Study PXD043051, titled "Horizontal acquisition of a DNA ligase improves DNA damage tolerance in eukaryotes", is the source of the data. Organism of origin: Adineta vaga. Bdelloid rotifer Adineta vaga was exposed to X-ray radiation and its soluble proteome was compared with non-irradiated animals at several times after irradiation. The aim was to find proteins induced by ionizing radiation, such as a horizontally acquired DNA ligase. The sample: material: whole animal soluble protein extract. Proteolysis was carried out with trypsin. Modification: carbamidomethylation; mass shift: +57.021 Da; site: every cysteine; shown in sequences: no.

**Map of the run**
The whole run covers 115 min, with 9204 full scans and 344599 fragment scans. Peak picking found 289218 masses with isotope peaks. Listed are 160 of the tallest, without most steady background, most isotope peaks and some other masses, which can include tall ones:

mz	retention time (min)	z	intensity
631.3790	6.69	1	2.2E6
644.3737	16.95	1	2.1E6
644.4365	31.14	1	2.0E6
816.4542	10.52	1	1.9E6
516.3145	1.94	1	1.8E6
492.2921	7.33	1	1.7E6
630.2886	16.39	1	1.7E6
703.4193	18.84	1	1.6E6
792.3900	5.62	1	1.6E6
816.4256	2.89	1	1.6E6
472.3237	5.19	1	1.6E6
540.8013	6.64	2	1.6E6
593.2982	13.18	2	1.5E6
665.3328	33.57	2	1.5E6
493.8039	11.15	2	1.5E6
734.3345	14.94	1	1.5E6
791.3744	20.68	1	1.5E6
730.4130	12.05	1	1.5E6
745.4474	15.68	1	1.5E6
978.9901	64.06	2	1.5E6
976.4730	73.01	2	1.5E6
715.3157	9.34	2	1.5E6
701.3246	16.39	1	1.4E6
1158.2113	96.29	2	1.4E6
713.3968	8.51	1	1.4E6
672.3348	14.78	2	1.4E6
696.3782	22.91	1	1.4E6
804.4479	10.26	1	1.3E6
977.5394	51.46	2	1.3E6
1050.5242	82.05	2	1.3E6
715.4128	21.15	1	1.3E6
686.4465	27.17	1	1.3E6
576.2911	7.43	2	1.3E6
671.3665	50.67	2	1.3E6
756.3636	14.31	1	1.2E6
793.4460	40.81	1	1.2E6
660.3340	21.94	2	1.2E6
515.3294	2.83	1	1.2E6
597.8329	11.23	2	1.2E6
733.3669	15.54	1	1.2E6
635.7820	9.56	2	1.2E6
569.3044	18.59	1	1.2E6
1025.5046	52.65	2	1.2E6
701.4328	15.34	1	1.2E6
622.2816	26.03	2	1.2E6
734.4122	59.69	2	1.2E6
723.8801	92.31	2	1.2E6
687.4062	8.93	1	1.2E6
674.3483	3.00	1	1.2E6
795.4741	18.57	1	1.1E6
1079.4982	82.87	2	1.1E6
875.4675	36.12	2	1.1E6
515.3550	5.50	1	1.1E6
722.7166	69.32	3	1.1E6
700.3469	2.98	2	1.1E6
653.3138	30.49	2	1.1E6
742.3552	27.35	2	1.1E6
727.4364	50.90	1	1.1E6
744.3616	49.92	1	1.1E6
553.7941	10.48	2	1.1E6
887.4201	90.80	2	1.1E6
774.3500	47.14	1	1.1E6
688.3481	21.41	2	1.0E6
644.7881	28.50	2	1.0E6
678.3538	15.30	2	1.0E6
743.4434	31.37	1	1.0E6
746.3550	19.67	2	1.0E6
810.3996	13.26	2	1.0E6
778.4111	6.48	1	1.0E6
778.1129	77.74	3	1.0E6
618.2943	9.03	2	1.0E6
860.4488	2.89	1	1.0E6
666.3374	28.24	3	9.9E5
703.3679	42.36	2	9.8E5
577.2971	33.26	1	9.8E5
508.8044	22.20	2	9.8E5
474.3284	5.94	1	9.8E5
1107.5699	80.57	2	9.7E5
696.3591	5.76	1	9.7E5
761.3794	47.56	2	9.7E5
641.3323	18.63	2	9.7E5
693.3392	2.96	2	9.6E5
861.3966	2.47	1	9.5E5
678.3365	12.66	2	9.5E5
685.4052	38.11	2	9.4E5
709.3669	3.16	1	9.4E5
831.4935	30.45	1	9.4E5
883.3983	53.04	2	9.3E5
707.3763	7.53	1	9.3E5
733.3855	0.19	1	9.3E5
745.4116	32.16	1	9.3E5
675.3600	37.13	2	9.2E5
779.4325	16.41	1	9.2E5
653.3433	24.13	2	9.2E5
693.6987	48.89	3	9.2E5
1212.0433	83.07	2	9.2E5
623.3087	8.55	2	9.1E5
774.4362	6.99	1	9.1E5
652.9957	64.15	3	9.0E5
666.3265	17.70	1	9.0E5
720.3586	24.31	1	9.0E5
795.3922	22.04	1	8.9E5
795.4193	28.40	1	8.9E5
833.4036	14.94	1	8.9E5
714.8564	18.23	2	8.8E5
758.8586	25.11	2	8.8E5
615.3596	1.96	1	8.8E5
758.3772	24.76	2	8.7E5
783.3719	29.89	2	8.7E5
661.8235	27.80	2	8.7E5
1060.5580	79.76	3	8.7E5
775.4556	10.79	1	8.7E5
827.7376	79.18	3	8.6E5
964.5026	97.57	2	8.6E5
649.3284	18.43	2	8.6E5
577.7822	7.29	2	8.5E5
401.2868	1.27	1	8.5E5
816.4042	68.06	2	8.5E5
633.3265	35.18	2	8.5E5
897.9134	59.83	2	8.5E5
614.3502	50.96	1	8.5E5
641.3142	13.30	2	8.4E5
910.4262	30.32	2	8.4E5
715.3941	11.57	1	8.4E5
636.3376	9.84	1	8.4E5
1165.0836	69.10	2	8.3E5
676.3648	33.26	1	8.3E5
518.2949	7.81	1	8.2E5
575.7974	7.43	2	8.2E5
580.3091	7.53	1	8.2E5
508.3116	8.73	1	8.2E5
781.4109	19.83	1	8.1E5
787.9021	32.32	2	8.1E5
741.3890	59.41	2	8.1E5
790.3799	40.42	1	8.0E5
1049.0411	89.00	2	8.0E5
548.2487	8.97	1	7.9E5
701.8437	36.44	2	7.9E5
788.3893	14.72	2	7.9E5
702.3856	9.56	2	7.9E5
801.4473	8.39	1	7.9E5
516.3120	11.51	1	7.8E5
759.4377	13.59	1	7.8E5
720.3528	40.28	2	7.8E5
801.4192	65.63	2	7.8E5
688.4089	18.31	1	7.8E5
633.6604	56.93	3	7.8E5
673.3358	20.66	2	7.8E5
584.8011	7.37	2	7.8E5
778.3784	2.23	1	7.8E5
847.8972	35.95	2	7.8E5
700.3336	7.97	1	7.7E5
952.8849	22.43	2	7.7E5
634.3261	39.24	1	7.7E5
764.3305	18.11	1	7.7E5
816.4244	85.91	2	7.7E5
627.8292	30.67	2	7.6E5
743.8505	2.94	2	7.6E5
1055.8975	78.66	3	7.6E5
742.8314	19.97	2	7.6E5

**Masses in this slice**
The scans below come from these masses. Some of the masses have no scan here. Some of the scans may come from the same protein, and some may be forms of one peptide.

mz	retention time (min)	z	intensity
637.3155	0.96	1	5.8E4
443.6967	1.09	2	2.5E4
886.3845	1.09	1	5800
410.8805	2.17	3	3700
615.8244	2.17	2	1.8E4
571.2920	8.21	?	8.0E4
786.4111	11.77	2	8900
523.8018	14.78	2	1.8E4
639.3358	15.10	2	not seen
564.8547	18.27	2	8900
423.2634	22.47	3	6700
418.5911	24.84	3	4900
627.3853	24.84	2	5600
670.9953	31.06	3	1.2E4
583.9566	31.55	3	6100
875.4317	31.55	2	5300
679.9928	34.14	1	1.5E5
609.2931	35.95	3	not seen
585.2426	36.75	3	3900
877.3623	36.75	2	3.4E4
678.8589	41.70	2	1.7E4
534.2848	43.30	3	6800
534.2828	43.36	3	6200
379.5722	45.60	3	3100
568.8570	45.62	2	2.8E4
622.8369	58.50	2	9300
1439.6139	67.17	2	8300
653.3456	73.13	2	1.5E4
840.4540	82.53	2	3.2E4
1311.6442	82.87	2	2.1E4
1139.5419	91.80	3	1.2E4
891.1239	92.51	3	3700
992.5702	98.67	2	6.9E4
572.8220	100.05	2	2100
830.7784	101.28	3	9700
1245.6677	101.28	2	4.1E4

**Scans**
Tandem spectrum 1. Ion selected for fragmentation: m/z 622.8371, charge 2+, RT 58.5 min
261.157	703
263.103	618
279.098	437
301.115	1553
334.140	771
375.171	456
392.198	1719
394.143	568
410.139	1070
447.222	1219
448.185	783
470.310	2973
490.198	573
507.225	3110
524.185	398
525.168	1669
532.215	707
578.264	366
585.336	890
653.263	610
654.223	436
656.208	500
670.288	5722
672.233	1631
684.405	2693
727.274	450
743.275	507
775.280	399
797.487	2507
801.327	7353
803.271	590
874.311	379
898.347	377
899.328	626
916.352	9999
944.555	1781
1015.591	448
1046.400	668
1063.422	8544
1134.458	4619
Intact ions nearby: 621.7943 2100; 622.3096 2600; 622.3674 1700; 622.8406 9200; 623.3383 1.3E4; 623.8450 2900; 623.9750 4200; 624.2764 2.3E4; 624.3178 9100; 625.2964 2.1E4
Peptide: NDAFIVDPVVR [confident, 99%]
From: Uncharacterized protein (EDS130_LOCUS25556, A0A814WMU2, Adineta ricciae)
Assigned peaks: 301.115 [b3], 448.185 [b4], 470.310 [y4], 585.336 [y5], 684.405 [y6], 797.487 [y7], 944.555 [y8], 1015.591 [y9]

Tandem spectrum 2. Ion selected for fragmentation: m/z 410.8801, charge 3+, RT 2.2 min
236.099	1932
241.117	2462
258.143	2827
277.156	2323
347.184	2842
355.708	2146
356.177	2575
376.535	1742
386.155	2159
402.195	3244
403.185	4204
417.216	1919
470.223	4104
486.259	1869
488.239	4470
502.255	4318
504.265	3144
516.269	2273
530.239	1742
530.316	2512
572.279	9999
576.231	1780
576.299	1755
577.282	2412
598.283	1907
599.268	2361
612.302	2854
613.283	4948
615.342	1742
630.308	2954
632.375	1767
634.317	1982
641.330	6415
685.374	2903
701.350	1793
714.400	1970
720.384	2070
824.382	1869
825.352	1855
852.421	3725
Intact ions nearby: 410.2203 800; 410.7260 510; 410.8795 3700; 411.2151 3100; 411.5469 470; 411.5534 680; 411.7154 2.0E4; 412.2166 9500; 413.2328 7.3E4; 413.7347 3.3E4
Peptide: LQHHVQPDEK [fairly confident, 90%]
From: Uncharacterized protein (EDS130_LOCUS25556, A0A814WMU2, Adineta ricciae)
Assigned peaks: 258.143 [y2-H2O], 403.185 [int(QHH)], 470.223 [y4-H2O], 488.239 [y4], 502.255 [int(QHHV)], 516.269 [b4], 598.283 [y5-H2O], 599.268 [y5-NH3], 615.342 [b5], 852.421 [y7]

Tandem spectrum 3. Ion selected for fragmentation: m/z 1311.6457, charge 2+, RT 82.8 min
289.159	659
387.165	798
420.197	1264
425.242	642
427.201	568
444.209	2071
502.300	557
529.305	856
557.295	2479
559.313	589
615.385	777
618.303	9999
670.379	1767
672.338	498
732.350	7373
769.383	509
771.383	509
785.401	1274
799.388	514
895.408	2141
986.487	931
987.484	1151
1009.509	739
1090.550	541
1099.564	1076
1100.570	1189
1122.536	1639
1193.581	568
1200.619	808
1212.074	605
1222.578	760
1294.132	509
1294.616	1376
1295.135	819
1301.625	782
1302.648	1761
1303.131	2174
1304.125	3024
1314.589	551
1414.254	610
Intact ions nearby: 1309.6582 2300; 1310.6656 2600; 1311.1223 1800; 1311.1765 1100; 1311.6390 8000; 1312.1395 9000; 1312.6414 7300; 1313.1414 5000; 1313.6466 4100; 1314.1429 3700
Peptide: no peptide assigned

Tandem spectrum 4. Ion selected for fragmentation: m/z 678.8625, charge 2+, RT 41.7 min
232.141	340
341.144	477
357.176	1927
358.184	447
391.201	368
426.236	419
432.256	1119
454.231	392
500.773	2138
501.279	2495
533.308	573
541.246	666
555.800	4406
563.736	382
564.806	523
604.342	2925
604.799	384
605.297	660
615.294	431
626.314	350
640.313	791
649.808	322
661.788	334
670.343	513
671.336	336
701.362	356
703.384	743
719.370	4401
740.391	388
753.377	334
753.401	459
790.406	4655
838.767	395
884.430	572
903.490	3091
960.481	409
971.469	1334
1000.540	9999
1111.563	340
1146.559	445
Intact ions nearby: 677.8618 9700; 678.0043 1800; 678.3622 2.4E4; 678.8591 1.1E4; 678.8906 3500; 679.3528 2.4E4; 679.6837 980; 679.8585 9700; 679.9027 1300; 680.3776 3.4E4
Peptide: unidentified

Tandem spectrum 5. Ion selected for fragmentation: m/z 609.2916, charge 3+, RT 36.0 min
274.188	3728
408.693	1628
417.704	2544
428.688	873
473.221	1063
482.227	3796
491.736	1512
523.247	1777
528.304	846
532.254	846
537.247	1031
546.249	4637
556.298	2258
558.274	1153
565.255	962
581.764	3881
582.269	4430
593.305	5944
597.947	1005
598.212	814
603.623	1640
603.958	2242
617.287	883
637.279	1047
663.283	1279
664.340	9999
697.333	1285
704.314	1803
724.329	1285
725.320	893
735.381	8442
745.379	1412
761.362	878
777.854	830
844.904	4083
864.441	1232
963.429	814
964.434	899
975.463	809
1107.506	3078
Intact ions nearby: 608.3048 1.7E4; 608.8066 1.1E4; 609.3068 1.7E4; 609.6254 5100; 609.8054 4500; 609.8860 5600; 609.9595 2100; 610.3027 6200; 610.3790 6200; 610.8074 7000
Peptide: HPAIHYDEQAAGFDVR [confident, 99%]
From: Uncharacterized protein (EDS130_LOCUS25556, A0A814WMU2, Adineta ricciae)
Assigned peaks: 274.188 [y2], 408.693 [b7-H2O²⁺], 417.704 [b7²⁺], 473.221 [b8-H2O²⁺], 482.227 [b8²⁺], 528.304 [a5], 537.247 [b9-H2O²⁺], 546.249 [b9²⁺], 556.298 [b5], 581.764 [b10²⁺], 582.269 [b10²⁺ 13C], 593.305 [y5], 603.623 [prec-NH3³⁺], 603.958 [prec-NH3³⁺ 13C], 617.287 [b11²⁺], 637.279 [b12-NH3²⁺], 664.340 [y6], 697.333 [int(PAIHYD)], 704.314 [y12²⁺], 735.381 [y7], 844.904 [y15²⁺], 963.429 [b8], 964.434 [b8 13C], 975.463 [y9-NH3], 1107.506 [y10]

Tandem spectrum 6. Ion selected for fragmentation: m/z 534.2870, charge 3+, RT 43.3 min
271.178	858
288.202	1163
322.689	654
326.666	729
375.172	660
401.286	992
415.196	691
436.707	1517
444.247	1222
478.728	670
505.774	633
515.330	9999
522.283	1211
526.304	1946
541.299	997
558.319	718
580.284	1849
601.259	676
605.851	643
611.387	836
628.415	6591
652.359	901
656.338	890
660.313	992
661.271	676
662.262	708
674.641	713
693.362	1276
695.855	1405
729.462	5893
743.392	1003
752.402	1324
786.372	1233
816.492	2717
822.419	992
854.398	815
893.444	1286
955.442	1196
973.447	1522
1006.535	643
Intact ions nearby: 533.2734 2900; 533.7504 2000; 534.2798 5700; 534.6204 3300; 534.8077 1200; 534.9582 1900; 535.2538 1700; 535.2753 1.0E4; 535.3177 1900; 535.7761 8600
Peptide: PLSKDDESTLNLIR [confident, 99%]
From: Uncharacterized protein (EDS130_LOCUS25556, A0A814WMU2, Adineta ricciae)
Assigned peaks: 271.178 [y2-NH3], 288.202 [y2], 401.286 [y3], 436.707 [b8²⁺], 444.247 [int(LSKD)], 515.330 [y4], 541.299 [b5], 611.387 [y5-NH3], 628.415 [y5], 695.855 [y12²⁺], 729.462 [y6], 743.392 [y13-H2O²⁺], 752.402 [y13²⁺], 816.492 [y7], 854.398 [b8-H2O], 955.442 [b9-H2O], 973.447 [b9]

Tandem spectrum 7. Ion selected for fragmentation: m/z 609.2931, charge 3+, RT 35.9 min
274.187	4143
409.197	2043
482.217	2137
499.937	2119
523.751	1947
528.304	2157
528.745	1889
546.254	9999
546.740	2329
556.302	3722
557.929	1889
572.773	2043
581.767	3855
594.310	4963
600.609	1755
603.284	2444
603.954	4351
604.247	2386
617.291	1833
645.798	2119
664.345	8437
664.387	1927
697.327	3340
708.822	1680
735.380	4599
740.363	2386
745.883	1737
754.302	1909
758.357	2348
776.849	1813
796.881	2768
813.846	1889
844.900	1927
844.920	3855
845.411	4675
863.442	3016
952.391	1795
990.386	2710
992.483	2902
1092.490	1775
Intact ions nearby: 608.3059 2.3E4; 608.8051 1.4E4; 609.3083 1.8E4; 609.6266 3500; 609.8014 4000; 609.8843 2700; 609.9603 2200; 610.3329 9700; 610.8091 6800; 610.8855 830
Same precursor as scan 5 and at about the same time. Shared peaks include scan 5's b8²⁺, b9²⁺, b10²⁺, b11²⁺, y2, y6, y7 and y15²⁺.
Peptide: HPAIHYDEQAAGFDVR [confident, 99%]
From: Uncharacterized protein (EDS130_LOCUS25556, A0A814WMU2, Adineta ricciae)
Assigned peaks: 274.187 [y2], 482.217 [b8²⁺], 528.304 [a5], 546.254 [b9²⁺], 556.302 [b5], 572.773 [b10-H2O²⁺], 581.767 [b10²⁺], 603.284 [prec-H2O³⁺], 617.291 [b11²⁺], 645.798 [b12²⁺], 664.345 [y6], 735.380 [y7], 776.849 [b14²⁺], 844.900 [y15²⁺], 863.442 [y8], 992.483 [y9]

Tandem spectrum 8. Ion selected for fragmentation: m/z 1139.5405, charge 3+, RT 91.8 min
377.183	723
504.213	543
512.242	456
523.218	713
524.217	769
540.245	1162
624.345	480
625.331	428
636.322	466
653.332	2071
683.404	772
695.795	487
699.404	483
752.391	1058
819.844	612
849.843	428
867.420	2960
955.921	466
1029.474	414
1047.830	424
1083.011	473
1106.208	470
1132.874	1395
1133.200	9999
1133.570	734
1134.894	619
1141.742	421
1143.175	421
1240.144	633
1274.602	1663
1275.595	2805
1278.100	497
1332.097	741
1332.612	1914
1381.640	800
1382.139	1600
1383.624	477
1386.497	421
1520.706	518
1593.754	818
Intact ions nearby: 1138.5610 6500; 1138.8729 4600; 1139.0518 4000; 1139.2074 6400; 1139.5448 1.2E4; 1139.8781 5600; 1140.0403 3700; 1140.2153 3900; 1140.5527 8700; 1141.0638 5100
Peptide: QTFYLVDPTVDIIRDTFDHCDITQMNEK via the M+2 peak [fairly confident, 90%]
From: Uncharacterized protein (EDS130_LOCUS25556, A0A814WMU2, Adineta ricciae)
Assigned peaks: 377.183 [b3], 504.213 [y4-NH3], 523.218 [b4-NH3], 524.217 [b4-NH3 13C], 540.245 [b4], 625.331 [a5], 653.332 [b5], 695.795 [y11²⁺], 752.391 [b6], 819.844 [y13²⁺], 867.420 [b7], 1132.874 [prec-H2O³⁺], 1133.200 [prec-NH3³⁺], 1274.602 [y21²⁺], 1332.097 [y22²⁺], 1381.640 [y23²⁺], 1382.139 [y23²⁺ 13C]

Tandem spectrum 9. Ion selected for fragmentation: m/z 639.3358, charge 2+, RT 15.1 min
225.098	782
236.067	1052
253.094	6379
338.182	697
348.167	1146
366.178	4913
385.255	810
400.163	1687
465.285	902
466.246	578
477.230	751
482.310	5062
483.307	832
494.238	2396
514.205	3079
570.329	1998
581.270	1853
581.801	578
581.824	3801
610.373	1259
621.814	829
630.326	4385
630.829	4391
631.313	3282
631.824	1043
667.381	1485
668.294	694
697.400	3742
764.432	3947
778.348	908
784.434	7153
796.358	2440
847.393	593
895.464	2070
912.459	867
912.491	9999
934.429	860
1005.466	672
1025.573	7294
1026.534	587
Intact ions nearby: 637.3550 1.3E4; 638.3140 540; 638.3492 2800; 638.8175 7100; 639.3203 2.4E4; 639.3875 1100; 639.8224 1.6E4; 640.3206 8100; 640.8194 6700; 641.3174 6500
Peptide: DHIQSSQPPIR [confident, 99%]
From: Uncharacterized protein (EDS130_LOCUS25556, A0A814WMU2, Adineta ricciae)
Assigned peaks: 225.098 [a2], 253.094 [b2], 338.182 [a3], 348.167 [b3-H2O], 366.178 [b3], 385.255 [y3], 465.285 [y4-NH3], 466.246 [a4], 482.310 [y4], 494.238 [b4], 581.270 [b5], 581.824 [y10²⁺], 610.373 [y5], 630.326 [prec-H2O²⁺], 630.829 [prec-NH3²⁺], 668.294 [b6], 697.400 [y6], 778.348 [b7-H2O], 784.434 [y7], 796.358 [b7], 895.464 [y8-NH3], 912.491 [y8], 1025.573 [y9]

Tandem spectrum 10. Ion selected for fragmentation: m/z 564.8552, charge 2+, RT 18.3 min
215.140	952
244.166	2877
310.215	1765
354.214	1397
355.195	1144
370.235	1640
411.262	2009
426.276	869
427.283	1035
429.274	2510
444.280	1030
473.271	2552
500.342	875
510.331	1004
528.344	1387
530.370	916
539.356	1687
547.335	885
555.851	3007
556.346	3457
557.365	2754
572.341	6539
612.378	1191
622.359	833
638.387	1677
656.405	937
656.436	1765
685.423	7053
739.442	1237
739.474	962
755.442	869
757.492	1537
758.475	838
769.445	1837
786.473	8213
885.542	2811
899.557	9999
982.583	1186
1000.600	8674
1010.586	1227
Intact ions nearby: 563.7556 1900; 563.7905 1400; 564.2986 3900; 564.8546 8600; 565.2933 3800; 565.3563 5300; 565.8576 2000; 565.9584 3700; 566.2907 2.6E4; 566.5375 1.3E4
Peptide: KTLTLVTQPK [confident, 99%]
From: Uncharacterized protein (EDS130_LOCUS25556, A0A814WMU2, Adineta ricciae)
Assigned peaks: 215.140 [int(TL)], 244.166 [y2], 354.214 [y3-H2O], 355.195 [y3-NH3], 370.235 [b7-H2O²⁺], 426.276 [b4-H2O], 429.274 [int(TLTL)], 444.280 [b4], 473.271 [y4], 539.356 [b5-H2O], 555.851 [prec-H2O²⁺], 556.346 [prec-NH3²⁺], 557.365 [b5], 572.341 [y5], 656.436 [b6], 685.423 [y6], 739.474 [b7-H2O], 757.492 [b7], 769.445 [y7-NH3], 786.473 [y7], 885.542 [b8], 899.557 [y8], 982.583 [b9], 1000.600 [y9]

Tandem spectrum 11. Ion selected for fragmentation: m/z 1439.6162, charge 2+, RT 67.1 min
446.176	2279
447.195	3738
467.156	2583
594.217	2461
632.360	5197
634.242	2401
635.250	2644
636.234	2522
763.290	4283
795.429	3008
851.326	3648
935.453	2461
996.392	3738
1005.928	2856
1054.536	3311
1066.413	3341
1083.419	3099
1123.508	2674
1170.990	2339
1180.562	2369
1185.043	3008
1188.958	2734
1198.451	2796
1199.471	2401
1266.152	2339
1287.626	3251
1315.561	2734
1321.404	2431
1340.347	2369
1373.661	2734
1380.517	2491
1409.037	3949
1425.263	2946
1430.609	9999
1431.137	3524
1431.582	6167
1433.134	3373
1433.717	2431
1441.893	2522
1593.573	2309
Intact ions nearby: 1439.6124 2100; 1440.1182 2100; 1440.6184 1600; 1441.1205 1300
Peptide: ESSTNDFSQSDSGYSMTTATYE(me)SLAGK [doubtful, 30%]
From: Uncharacterized protein (EDS130_LOCUS25556, A0A814WMU2, Adineta ricciae), if the peptide is right
Assigned peaks: 634.242 [b6], 763.290 [b7-H2O], 996.392 [b9], 1054.536 [y10], 1066.413 [b10-NH3], 1083.419 [b10], 1198.451 [b11], 1373.661 [y13], 1430.609 [prec-H2O²⁺]

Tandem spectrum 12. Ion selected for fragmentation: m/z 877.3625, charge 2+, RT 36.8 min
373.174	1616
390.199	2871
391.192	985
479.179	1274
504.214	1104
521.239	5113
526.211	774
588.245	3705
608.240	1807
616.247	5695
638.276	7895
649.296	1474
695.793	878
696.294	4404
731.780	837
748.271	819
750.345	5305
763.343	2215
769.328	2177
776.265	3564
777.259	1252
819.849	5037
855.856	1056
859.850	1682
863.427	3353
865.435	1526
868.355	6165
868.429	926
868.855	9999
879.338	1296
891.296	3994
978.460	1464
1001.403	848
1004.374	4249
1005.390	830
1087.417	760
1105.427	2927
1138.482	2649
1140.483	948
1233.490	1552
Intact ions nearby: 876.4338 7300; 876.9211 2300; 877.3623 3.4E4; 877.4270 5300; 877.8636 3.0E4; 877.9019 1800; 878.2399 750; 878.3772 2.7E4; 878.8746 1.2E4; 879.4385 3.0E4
Peptide: DTFDHCDITQMNEK [confident, 99%]
From: Uncharacterized protein (EDS130_LOCUS25556, A0A814WMU2, Adineta ricciae)
Assigned peaks: 373.174 [y3-NH3], 390.199 [y3], 479.179 [b4], 504.214 [y4-NH3], 521.239 [y4], 526.211 [int(HCDI)], 588.245 [a5], 608.240 [b10-H2O²⁺], 616.247 [b5], 638.276 [y10²⁺], 649.296 [y5], 695.793 [y11²⁺], 748.271 [a6], 750.345 [y6], 769.328 [y12²⁺], 776.265 [b6], 819.849 [y13²⁺], 863.427 [y7], 868.355 [prec-H2O²⁺], 868.855 [prec-NH3²⁺], 891.296 [b7], 978.460 [y8], 1004.374 [b8], 1087.417 [b9-H2O], 1105.427 [b9], 1138.482 [y9], 1233.490 [b10]

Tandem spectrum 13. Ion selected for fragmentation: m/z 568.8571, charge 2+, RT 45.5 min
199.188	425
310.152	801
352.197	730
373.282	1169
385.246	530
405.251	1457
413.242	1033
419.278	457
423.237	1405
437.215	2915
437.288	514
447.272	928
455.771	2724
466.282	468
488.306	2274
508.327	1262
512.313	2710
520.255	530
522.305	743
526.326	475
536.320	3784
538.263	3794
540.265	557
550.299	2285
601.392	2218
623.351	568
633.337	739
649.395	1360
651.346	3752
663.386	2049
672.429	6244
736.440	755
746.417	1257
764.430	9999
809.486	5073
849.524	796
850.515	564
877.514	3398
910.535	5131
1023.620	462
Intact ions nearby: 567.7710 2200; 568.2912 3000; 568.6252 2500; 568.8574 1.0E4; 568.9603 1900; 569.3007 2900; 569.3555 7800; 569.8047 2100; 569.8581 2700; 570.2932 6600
Peptide: ILTHAIDLIK [confident, 99%]
From: Uncharacterized protein (EDS130_LOCUS25556, A0A814WMU2, Adineta ricciae)
Assigned peaks: 310.152 [int(THA)], 352.197 [int(LTH)], 373.282 [y3], 405.251 [y7²⁺], 413.242 [int(AIDL)], 423.237 [int(LTHA)], 437.215 [int(HAID)], 447.272 [b4-H2O], 455.771 [y8²⁺], 488.306 [y4], 508.327 [a5], 512.313 [y9²⁺], 536.320 [b5], 601.392 [y5], 672.429 [y6], 736.440 [a7], 746.417 [b7-H2O], 764.430 [b7], 809.486 [y7], 849.524 [a8], 877.514 [b8], 910.535 [y8], 1023.620 [y9]

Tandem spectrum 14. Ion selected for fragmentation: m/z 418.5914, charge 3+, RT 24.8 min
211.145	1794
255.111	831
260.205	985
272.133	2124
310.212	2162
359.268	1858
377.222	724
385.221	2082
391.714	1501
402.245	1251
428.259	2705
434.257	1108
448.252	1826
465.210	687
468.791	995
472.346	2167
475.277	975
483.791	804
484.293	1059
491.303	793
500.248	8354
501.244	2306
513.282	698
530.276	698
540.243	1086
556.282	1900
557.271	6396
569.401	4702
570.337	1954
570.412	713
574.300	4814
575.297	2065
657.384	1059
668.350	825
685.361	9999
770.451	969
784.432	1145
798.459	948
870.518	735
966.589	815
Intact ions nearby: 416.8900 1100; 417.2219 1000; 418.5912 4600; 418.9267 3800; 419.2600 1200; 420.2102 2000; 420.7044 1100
Peptide: DRLDGKPLVIK [confident, 98%]
From: Uncharacterized protein (EDS130_LOCUS25556, A0A814WMU2, Adineta ricciae)
Assigned peaks: 211.145 [int(PL)], 255.111 [b2-NH3], 272.133 [b2], 310.212 [int(PLV)], 359.268 [y3], 385.221 [b3], 391.714 [b7²⁺], 448.252 [b8²⁺], 472.346 [y4], 500.248 [b4], 540.243 [b5-NH3], 557.271 [b5], 569.401 [y5], 685.361 [b6]

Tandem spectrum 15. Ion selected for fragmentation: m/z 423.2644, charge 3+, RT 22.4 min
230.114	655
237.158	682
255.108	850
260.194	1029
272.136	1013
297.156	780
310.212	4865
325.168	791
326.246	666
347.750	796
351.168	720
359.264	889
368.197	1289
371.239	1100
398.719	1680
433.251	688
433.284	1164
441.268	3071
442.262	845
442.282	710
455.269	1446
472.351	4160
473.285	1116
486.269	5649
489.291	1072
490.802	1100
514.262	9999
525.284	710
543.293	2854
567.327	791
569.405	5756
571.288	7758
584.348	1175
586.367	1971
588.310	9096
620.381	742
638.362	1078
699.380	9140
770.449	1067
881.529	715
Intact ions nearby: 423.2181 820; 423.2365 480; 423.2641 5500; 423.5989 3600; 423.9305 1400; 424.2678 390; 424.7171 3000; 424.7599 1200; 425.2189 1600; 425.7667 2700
Peptide: no peptide assigned

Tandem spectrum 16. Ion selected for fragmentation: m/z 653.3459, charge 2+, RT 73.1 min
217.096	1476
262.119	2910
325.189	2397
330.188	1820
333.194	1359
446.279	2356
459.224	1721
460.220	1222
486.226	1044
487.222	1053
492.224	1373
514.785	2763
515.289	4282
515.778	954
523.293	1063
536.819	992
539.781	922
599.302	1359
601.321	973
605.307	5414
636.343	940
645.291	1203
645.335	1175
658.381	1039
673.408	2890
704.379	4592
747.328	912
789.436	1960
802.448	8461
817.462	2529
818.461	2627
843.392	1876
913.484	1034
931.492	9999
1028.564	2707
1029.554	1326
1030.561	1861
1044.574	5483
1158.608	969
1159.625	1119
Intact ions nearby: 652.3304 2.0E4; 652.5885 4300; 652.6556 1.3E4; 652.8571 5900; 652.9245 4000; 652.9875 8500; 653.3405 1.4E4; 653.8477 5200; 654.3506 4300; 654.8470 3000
Peptide: FNLEENILWK [confident, 99%]
From: G patch domain-containing protein 11 (KXQ929_LOCUS47169, A0A820JPP5, Adineta steineri)
Assigned peaks: 262.119 [b2], 333.194 [y2], 446.279 [y3], 486.226 [b4-H2O], 487.222 [b4-NH3], 673.408 [y5], 747.328 [b6], 802.448 [y6], 843.392 [b7-NH3], 913.484 [y7-H2O], 931.492 [y7], 1044.574 [y8], 1158.608 [y9]

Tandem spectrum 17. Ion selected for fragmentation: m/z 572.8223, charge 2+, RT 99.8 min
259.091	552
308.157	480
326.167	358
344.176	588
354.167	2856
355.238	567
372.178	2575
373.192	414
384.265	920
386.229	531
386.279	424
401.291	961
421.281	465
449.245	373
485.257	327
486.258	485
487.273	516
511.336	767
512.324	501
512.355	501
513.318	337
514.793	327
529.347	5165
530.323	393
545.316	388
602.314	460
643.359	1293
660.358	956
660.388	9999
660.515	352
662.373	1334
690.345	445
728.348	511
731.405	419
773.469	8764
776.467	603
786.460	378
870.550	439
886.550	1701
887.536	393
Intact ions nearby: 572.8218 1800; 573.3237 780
Peptide: no confident match

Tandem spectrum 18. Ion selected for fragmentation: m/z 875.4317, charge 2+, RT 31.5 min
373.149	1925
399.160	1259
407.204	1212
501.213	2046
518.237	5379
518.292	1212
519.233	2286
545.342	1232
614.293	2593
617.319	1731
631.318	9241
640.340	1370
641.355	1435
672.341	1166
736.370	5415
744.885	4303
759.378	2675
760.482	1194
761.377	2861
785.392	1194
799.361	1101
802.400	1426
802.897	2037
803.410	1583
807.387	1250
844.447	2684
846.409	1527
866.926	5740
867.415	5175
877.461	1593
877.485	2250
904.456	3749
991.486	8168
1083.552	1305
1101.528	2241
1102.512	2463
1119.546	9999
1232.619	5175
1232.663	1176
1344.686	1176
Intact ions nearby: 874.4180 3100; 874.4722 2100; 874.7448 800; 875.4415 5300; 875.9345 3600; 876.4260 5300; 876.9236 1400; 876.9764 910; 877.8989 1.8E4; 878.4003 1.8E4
Peptide: FNQQIQSTYQDHLK [confident, 99%]
From: G patch domain-containing protein 11 (KXQ929_LOCUS47169, A0A820JPP5, Adineta steineri)
Assigned peaks: 373.149 [b3-NH3], 501.213 [b4-NH3], 518.237 [b4], 614.293 [b5-NH3], 631.318 [b5], 640.340 [y5], 672.341 [y11-NH3²⁺], 736.370 [y12-NH3²⁺], 744.885 [y12²⁺], 759.378 [b6], 785.392 [y6-H2O], 803.410 [y6], 846.409 [b7], 866.926 [prec-NH3²⁺], 904.456 [y7], 991.486 [y8], 1101.528 [y9-H2O], 1102.512 [y9-NH3], 1119.546 [y9], 1232.619 [y10]

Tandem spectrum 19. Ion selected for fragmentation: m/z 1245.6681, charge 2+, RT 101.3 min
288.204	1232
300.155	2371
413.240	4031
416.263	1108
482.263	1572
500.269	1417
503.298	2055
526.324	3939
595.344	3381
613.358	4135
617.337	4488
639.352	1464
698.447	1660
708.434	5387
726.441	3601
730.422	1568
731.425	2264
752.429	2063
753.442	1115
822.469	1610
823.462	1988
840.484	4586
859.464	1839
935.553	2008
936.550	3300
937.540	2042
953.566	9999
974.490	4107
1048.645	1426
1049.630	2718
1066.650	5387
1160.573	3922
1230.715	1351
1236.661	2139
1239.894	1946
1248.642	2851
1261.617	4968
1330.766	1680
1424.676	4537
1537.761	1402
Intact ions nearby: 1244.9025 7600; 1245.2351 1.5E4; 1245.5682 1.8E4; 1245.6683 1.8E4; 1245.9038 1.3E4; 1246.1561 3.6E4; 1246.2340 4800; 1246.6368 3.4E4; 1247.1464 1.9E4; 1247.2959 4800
Peptide: no peptide assigned

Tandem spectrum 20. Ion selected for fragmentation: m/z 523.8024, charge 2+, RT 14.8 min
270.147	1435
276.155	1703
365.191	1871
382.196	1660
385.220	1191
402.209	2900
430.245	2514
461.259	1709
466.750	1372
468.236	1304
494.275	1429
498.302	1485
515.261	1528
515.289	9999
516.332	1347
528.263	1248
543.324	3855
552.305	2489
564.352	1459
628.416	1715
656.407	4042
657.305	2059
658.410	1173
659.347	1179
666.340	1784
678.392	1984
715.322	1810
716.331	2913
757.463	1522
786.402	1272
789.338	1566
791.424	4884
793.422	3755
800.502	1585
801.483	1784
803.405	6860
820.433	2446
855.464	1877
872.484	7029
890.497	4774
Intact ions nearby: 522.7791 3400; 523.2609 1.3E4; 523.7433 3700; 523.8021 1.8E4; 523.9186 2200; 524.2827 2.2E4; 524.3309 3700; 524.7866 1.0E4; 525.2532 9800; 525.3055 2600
Peptide: RVSSLITDR [confident, 99%]
From: Uncharacterized protein (EDS130_LOCUS25556, A0A814WMU2, Adineta ricciae)
Assigned peaks: 430.245 [b4], 515.289 [prec-NH3²⁺], 543.324 [b5], 628.416 [a6], 656.407 [b6], 757.463 [b7], 791.424 [y7], 855.464 [b8-NH3], 872.484 [b8], 890.497 [y8]

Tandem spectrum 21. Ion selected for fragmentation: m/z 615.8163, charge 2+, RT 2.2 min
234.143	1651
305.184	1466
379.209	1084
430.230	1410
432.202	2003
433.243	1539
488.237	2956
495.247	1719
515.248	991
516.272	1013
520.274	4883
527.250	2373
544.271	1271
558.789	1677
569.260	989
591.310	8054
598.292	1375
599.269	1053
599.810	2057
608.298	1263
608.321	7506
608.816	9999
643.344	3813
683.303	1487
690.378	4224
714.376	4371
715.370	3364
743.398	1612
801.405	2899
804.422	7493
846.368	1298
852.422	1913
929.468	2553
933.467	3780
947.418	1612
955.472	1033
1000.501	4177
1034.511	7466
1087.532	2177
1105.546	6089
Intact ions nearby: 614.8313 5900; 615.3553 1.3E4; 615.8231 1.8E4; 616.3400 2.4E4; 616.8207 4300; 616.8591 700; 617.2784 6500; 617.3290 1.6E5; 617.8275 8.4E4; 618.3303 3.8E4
The same neutral mass as scan 2, in a different charge state and at about the same time. Recurring here: that scan's b4, y4 and y7.
Peptide: LQHHVQPDEK [fairly confident, 90%]
From: Uncharacterized protein (EDS130_LOCUS25556, A0A814WMU2, Adineta ricciae)
Assigned peaks: 379.209 [b3], 488.237 [y4], 495.247 [y8²⁺], 516.272 [b4], 598.292 [y5-H2O], 599.269 [y5-NH3], 715.370 [y6], 743.398 [b6], 852.422 [y7], 955.472 [b8]

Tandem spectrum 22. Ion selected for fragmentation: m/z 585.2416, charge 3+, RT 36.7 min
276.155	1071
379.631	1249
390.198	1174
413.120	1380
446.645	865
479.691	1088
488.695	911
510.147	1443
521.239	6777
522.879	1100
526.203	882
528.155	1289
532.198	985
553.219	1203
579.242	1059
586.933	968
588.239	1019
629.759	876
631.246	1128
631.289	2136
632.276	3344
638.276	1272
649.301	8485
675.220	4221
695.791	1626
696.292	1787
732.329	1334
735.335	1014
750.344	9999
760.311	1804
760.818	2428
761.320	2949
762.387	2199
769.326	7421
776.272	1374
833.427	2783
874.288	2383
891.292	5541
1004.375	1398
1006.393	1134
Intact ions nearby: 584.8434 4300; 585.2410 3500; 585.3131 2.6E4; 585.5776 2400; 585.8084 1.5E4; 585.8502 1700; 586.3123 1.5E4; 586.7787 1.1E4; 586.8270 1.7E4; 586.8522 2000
The same neutral mass as scan 12, at another charge and at about the same time. The peaks in common include that scan's b8, y3, y4, y5, y6, y10²⁺, y11²⁺ and y12²⁺.
Peptide: DTFDHCDITQMNEK [confident, 99%]
From: Uncharacterized protein (EDS130_LOCUS25556, A0A814WMU2, Adineta ricciae)
Assigned peaks: 276.155 [y2], 379.631 [b6-H2O²⁺], 390.198 [y3], 521.239 [y4], 553.219 [b9²⁺], 579.242 [prec-H2O³⁺], 629.759 [y10-NH3²⁺], 631.289 [y5-H2O], 632.276 [y5-NH3], 638.276 [y10²⁺], 649.301 [y5], 695.791 [y11²⁺], 696.292 [y11²⁺ 13C], 732.329 [y6-H2O], 750.344 [y6], 760.311 [y12-H2O²⁺], 760.818 [y12-NH3²⁺], 761.320 [y12-NH3²⁺ 13C], 769.326 [y12²⁺], 776.272 [b6], 891.292 [b7], 1004.375 [b8]

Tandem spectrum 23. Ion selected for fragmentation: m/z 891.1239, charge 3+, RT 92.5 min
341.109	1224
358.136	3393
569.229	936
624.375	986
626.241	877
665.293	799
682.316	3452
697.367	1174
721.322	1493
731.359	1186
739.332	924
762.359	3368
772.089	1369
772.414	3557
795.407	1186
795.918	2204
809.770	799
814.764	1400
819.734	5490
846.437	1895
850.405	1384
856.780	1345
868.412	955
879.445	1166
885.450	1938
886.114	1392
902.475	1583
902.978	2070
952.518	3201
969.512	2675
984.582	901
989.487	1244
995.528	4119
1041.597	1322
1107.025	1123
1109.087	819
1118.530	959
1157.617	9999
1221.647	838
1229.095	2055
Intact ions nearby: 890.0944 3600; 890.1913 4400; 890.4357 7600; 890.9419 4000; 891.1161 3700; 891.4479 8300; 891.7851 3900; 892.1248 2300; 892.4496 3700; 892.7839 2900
Peptide: DNQPNITVVTKPFVENIEDTLER [fairly confident, 90%]
From: Uncharacterized protein (EDS130_LOCUS25556, A0A814WMU2, Adineta ricciae)
Assigned peaks: 341.109 [b3-NH3], 358.136 [b3], 569.229 [b5], 624.375 [int(PNITVV)], 665.293 [b6-NH3], 682.316 [b6], 731.359 [y12²⁺], 762.359 [y6], 795.407 [y13²⁺], 814.764 [y21³⁺], 885.450 [prec-NH3³⁺], 989.487 [y8], 995.528 [y17²⁺], 1109.087 [y19²⁺], 1118.530 [y9], 1157.617 [y20²⁺], 1221.647 [y21²⁺]

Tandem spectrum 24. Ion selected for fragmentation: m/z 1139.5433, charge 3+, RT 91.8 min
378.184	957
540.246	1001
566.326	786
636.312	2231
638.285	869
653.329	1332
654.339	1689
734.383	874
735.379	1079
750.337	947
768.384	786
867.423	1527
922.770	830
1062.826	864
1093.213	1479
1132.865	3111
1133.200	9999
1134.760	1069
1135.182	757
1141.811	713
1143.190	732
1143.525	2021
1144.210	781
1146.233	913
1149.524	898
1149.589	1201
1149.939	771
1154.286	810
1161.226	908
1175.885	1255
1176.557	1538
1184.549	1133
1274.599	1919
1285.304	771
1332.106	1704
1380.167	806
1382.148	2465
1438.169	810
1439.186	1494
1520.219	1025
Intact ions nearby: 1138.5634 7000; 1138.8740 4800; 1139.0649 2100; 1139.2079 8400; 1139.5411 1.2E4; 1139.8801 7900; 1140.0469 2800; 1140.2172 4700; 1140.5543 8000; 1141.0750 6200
Peptide: QTFYLVDPTVDIIRDTFDHCDITQMNEK via the M+2 peak [tentative, 60%]
From: Uncharacterized protein (EDS130_LOCUS25556, A0A814WMU2, Adineta ricciae), if the peptide is right
Assigned peaks: 540.246 [b4], 636.312 [b5-NH3], 638.285 [y10²⁺], 653.329 [b5], 654.339 [b5 13C], 734.383 [b6-H2O], 735.379 [b6-NH3], 750.337 [y6], 867.423 [b7], 1132.865 [prec-H2O³⁺], 1133.200 [prec-NH3³⁺], 1274.599 [y21²⁺], 1332.106 [y22²⁺], 1438.169 [y24²⁺], 1439.186 [b24-NH3²⁺]

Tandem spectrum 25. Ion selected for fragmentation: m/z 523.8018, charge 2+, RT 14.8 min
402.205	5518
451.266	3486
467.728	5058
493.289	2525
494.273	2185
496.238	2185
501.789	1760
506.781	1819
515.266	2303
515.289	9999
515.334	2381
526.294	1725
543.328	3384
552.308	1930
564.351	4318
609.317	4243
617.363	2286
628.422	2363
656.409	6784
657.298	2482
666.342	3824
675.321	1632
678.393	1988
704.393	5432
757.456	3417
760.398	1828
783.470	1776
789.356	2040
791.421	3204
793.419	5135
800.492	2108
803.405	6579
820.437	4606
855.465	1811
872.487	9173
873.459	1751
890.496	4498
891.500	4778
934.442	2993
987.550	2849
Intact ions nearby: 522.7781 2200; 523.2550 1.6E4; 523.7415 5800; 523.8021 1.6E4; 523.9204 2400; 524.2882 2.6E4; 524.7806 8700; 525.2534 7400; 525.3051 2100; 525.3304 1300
The same precursor as scan 20 and at about the same time. Recurring here: scan 20's b5, b6, b7, b8, y7 and y8.
Peptide: RVSSLITDR [confident, 99%]
From: Uncharacterized protein (EDS130_LOCUS25556, A0A814WMU2, Adineta ricciae)
Assigned peaks: 515.289 [prec-NH3²⁺], 515.334 [a5], 526.294 [b5-NH3], 543.328 [b5], 617.363 [y5], 656.409 [b6], 704.393 [y6], 757.456 [b7], 791.421 [y7], 855.465 [b8-NH3], 872.487 [b8], 873.459 [y8-NH3], 890.496 [y8], 891.500 [y8 13C]

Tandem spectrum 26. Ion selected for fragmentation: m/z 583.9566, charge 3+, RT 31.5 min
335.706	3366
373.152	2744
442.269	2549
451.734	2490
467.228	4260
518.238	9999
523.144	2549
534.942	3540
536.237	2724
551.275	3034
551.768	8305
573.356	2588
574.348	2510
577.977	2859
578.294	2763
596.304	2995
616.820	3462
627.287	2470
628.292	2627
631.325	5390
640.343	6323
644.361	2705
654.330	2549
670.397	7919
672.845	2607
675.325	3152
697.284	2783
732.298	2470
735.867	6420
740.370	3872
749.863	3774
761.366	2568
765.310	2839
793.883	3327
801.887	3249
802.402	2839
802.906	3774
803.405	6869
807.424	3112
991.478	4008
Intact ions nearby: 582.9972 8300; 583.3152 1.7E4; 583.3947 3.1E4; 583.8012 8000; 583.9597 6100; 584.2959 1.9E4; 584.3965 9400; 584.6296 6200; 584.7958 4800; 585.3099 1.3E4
Same neutral mass as scan 18, in a different charge state and at about the same time. The peaks in common include that scan's b4, b5, y5, y6 and y8.
Peptide: FNQQIQSTYQDHLK [fairly confident, 90%]
From: G patch domain-containing protein 11 (KXQ929_LOCUS47169, A0A820JPP5, Adineta steineri)
Assigned peaks: 373.152 [b3-NH3], 518.238 [b4], 551.275 [y9-H2O²⁺], 551.768 [y9-NH3²⁺], 616.820 [y10²⁺], 631.325 [b5], 640.343 [y5], 735.867 [y12-H2O²⁺], 801.887 [y13²⁺], 803.405 [y6], 991.478 [y8]

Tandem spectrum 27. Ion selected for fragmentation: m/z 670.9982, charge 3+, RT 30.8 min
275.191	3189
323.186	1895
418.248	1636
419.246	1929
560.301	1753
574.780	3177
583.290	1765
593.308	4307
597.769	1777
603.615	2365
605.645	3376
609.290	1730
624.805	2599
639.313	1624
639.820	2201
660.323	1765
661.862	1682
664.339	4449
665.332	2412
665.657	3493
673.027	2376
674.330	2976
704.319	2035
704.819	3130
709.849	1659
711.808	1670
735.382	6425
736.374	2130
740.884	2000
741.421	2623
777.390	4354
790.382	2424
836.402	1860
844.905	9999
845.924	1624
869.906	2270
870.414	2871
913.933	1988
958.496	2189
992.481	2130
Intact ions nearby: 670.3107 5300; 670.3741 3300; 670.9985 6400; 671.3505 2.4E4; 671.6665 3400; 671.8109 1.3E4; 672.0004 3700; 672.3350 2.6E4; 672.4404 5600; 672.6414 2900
Compared with scan 7, this peptide measures about 185.12 Da heavier. Shared peaks include scan 7's y6, y7, y9 and y15²⁺. Shifted by that mass, divided by the ion's charge: scan 7's b5 to 741.421 (b7 here), b8²⁺ to 574.780 (b10²⁺ here), b10²⁺ to 674.330 (b12²⁺ here), b11²⁺ to 709.849 (b13²⁺ here).
Peptide: GKHPAIHYDEQAAGFDVR [fairly confident, 90%]
From: Uncharacterized protein (EDS130_LOCUS25556, A0A814WMU2, Adineta ricciae)
Assigned peaks: 323.186 [b3], 574.780 [b10²⁺], 593.308 [y5], 664.339 [y6], 665.332 [prec-NH3³⁺], 674.330 [b12²⁺], 704.319 [y12²⁺], 704.819 [y12²⁺ 13C], 709.849 [b13²⁺], 735.382 [y7], 741.421 [b7], 836.402 [y15-NH3²⁺], 844.905 [y15²⁺], 992.481 [y9]

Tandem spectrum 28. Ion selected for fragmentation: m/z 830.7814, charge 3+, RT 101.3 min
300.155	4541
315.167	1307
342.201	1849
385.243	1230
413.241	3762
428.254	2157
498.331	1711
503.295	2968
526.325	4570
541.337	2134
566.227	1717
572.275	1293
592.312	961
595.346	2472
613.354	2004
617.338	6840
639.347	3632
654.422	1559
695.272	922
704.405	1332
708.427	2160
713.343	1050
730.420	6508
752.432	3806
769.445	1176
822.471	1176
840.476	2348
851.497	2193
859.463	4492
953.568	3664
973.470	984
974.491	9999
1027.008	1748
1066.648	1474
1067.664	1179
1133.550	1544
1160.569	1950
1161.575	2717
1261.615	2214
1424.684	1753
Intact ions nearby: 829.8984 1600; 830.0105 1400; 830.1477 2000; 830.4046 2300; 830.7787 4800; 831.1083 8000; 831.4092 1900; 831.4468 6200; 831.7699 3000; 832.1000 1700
Peptide: none found

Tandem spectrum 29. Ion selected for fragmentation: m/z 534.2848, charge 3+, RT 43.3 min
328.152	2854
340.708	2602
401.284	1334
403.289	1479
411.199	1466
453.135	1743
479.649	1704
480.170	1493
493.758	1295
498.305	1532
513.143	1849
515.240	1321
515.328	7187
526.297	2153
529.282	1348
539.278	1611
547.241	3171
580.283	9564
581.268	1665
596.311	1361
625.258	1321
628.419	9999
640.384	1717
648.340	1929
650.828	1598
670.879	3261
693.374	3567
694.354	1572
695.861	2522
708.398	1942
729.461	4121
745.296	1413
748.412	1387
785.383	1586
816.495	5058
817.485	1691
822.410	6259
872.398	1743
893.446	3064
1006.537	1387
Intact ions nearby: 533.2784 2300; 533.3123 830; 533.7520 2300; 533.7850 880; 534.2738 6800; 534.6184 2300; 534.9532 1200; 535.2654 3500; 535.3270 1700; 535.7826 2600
The same precursor as scan 6 and at about the same time. Shared peaks include scan 6's y3, y4, y5, y6, y7 and y12²⁺.
Peptide: PLSKDDESTLNLIR [fairly confident, 90%]
From: Uncharacterized protein (EDS130_LOCUS25556, A0A814WMU2, Adineta ricciae)
Assigned peaks: 401.284 [y3], 498.305 [y4-NH3], 515.328 [y4], 628.419 [y5], 695.861 [y12²⁺], 729.461 [y6], 816.495 [y7], 872.398 [b8]

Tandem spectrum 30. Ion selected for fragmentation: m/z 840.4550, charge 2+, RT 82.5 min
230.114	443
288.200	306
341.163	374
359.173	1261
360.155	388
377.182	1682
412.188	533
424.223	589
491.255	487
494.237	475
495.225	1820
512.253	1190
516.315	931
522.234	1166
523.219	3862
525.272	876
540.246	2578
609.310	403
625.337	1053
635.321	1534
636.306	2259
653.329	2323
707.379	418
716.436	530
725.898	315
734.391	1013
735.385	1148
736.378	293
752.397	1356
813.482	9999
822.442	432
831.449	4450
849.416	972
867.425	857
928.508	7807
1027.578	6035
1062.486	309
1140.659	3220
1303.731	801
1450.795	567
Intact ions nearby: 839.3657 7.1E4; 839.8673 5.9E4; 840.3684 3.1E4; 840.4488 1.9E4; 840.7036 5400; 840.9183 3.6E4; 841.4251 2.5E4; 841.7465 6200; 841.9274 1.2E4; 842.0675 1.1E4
Peptide: QTFYLVDPTVDIIR [confident, 99%]
From: Uncharacterized protein (EDS130_LOCUS25556, A0A814WMU2, Adineta ricciae)
Assigned peaks: 230.114 [b2], 288.200 [y2], 359.173 [b3-H2O], 360.155 [b3-NH3], 377.182 [b3], 412.188 [int(TFY)], 424.223 [int(FYL)], 512.253 [a4], 516.315 [y4], 522.234 [b4-H2O], 523.219 [b4-NH3], 525.272 [int(TFYL)], 540.246 [b4], 625.337 [a5], 635.321 [b5-H2O], 636.306 [b5-NH3], 653.329 [b5], 716.436 [y6], 725.898 [y12²⁺], 734.391 [b6-H2O], 752.397 [b6], 813.482 [y7], 831.449 [prec-H2O²⁺], 849.416 [b7-H2O], 867.425 [b7], 928.508 [y8], 1027.578 [y9], 1140.659 [y10], 1303.731 [y11], 1450.795 [y12]

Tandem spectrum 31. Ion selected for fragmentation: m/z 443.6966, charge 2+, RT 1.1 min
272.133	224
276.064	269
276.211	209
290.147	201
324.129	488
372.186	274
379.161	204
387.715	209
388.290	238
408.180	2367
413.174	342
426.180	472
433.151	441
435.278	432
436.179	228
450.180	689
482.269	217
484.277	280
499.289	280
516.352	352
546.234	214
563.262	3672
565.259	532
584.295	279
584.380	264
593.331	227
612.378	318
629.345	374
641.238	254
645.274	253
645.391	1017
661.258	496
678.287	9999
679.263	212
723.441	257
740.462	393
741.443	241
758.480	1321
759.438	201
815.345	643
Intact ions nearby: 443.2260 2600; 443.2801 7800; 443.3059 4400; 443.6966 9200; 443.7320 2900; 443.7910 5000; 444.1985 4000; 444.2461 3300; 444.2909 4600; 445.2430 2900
Peptide: AHDLCDR [confident, 99%]
From: Uncharacterized protein (EDS130_LOCUS25556, A0A814WMU2, Adineta ricciae)
Assigned peaks: 272.133 [y2-H2O], 276.064 [int(CD)], 290.147 [y2], 324.129 [b3], 408.180 [y6²⁺], 433.151 [y3-NH3], 450.180 [y3], 546.234 [y4-NH3], 563.262 [y4], 661.258 [y5-NH3], 678.287 [y5], 815.345 [y6]

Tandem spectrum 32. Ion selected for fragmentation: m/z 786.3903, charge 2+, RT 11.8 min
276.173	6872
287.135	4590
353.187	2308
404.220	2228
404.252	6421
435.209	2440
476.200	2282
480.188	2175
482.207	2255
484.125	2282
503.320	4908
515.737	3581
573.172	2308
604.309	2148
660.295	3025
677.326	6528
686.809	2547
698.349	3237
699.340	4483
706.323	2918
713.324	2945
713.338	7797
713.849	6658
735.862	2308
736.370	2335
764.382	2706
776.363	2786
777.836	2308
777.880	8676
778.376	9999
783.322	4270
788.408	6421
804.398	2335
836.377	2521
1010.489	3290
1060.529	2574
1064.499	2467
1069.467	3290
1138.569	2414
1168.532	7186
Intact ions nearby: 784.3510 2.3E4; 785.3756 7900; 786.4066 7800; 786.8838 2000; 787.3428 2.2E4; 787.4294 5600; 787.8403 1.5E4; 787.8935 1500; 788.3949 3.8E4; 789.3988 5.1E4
Peptide: unknown

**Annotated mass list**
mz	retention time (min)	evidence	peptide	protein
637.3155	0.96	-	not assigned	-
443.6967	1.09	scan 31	AHDLCDR	Uncharacterized protein (A0A814WMU2)
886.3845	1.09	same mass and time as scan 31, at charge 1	AHDLCDR	Uncharacterized protein (A0A814WMU2)
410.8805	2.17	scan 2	LQHHVQPDEK	Uncharacterized protein (A0A814WMU2)
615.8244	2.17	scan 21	LQHHVQPDEK	Uncharacterized protein (A0A814WMU2)
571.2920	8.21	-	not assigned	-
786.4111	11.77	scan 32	not assigned	-
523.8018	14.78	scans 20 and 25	RVSSLITDR	Uncharacterized protein (A0A814WMU2)
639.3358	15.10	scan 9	DHIQSSQPPIR	Uncharacterized protein (A0A814WMU2)
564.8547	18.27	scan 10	KTLTLVTQPK	Uncharacterized protein (A0A814WMU2)
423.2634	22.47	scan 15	not assigned	-
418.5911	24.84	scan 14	DRLDGKPLVIK	Uncharacterized protein (A0A814WMU2)
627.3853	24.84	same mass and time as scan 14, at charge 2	DRLDGKPLVIK	Uncharacterized protein (A0A814WMU2)
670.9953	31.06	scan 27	GKHPAIHYDEQAAGFDVR	Uncharacterized protein (A0A814WMU2)
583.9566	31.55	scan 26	FNQQIQSTYQDHLK	G patch domain-containing protein 11 (A0A820JPP5)
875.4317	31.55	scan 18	FNQQIQSTYQDHLK	G patch domain-containing protein 11 (A0A820JPP5)
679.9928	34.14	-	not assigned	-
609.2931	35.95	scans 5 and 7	HPAIHYDEQAAGFDVR	Uncharacterized protein (A0A814WMU2)
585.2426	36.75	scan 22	DTFDHCDITQMNEK	Uncharacterized protein (A0A814WMU2)
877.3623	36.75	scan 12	DTFDHCDITQMNEK	Uncharacterized protein (A0A814WMU2)
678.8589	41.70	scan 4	not assigned	-
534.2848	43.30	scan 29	PLSKDDESTLNLIR	Uncharacterized protein (A0A814WMU2)
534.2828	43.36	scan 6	PLSKDDESTLNLIR	Uncharacterized protein (A0A814WMU2)
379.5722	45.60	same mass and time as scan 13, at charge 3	ILTHAIDLIK	Uncharacterized protein (A0A814WMU2)
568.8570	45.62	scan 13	ILTHAIDLIK	Uncharacterized protein (A0A814WMU2)
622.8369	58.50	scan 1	NDAFIVDPVVR	Uncharacterized protein (A0A814WMU2)
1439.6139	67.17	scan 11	ESSTNDFSQSDSGYSMTTATYE(me)SLAGK (only a guess)	Uncharacterized protein (A0A814WMU2), if the peptide is right
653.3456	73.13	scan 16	FNLEENILWK	G patch domain-containing protein 11 (A0A820JPP5)
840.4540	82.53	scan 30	QTFYLVDPTVDIIR	Uncharacterized protein (A0A814WMU2)
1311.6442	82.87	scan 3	not assigned	-
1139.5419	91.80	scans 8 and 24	QTFYLVDPTVDIIRDTFDHCDITQMNEK via the M+2 peak	Uncharacterized protein (A0A814WMU2)
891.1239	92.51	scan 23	DNQPNITVVTKPFVENIEDTLER	Uncharacterized protein (A0A814WMU2)
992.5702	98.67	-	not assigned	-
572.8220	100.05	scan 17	not assigned	-
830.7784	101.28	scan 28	not assigned	-
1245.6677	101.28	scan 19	not assigned	-

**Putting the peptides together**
- Scans 1, 2, 5, 6, 7, 8, 9, 10, 12, 13, 14, 20, 21, 22, 23, 25, 27, 29, 30 and 31: 15 peptides of Uncharacterized protein (EDS130_LOCUS25556, A0A814WMU2, Adineta ricciae). These scans cover residues 585-617, 699-712, 2143-2152, 2172-2182, 2293-2303, 2318-2327, 2344-2371, 2469-2475, 2515-2523, 2627-2637 and 2703-2720 of its 2804 residues. Scans 11 and 24 may belong here too.
- Scans 16, 18 and 26: 2 peptides of G patch domain-containing protein 11 (KXQ929_LOCUS47169, A0A820JPP5, Adineta steineri). These scans cover residues 134-147 and 174-183 of its 248 residues.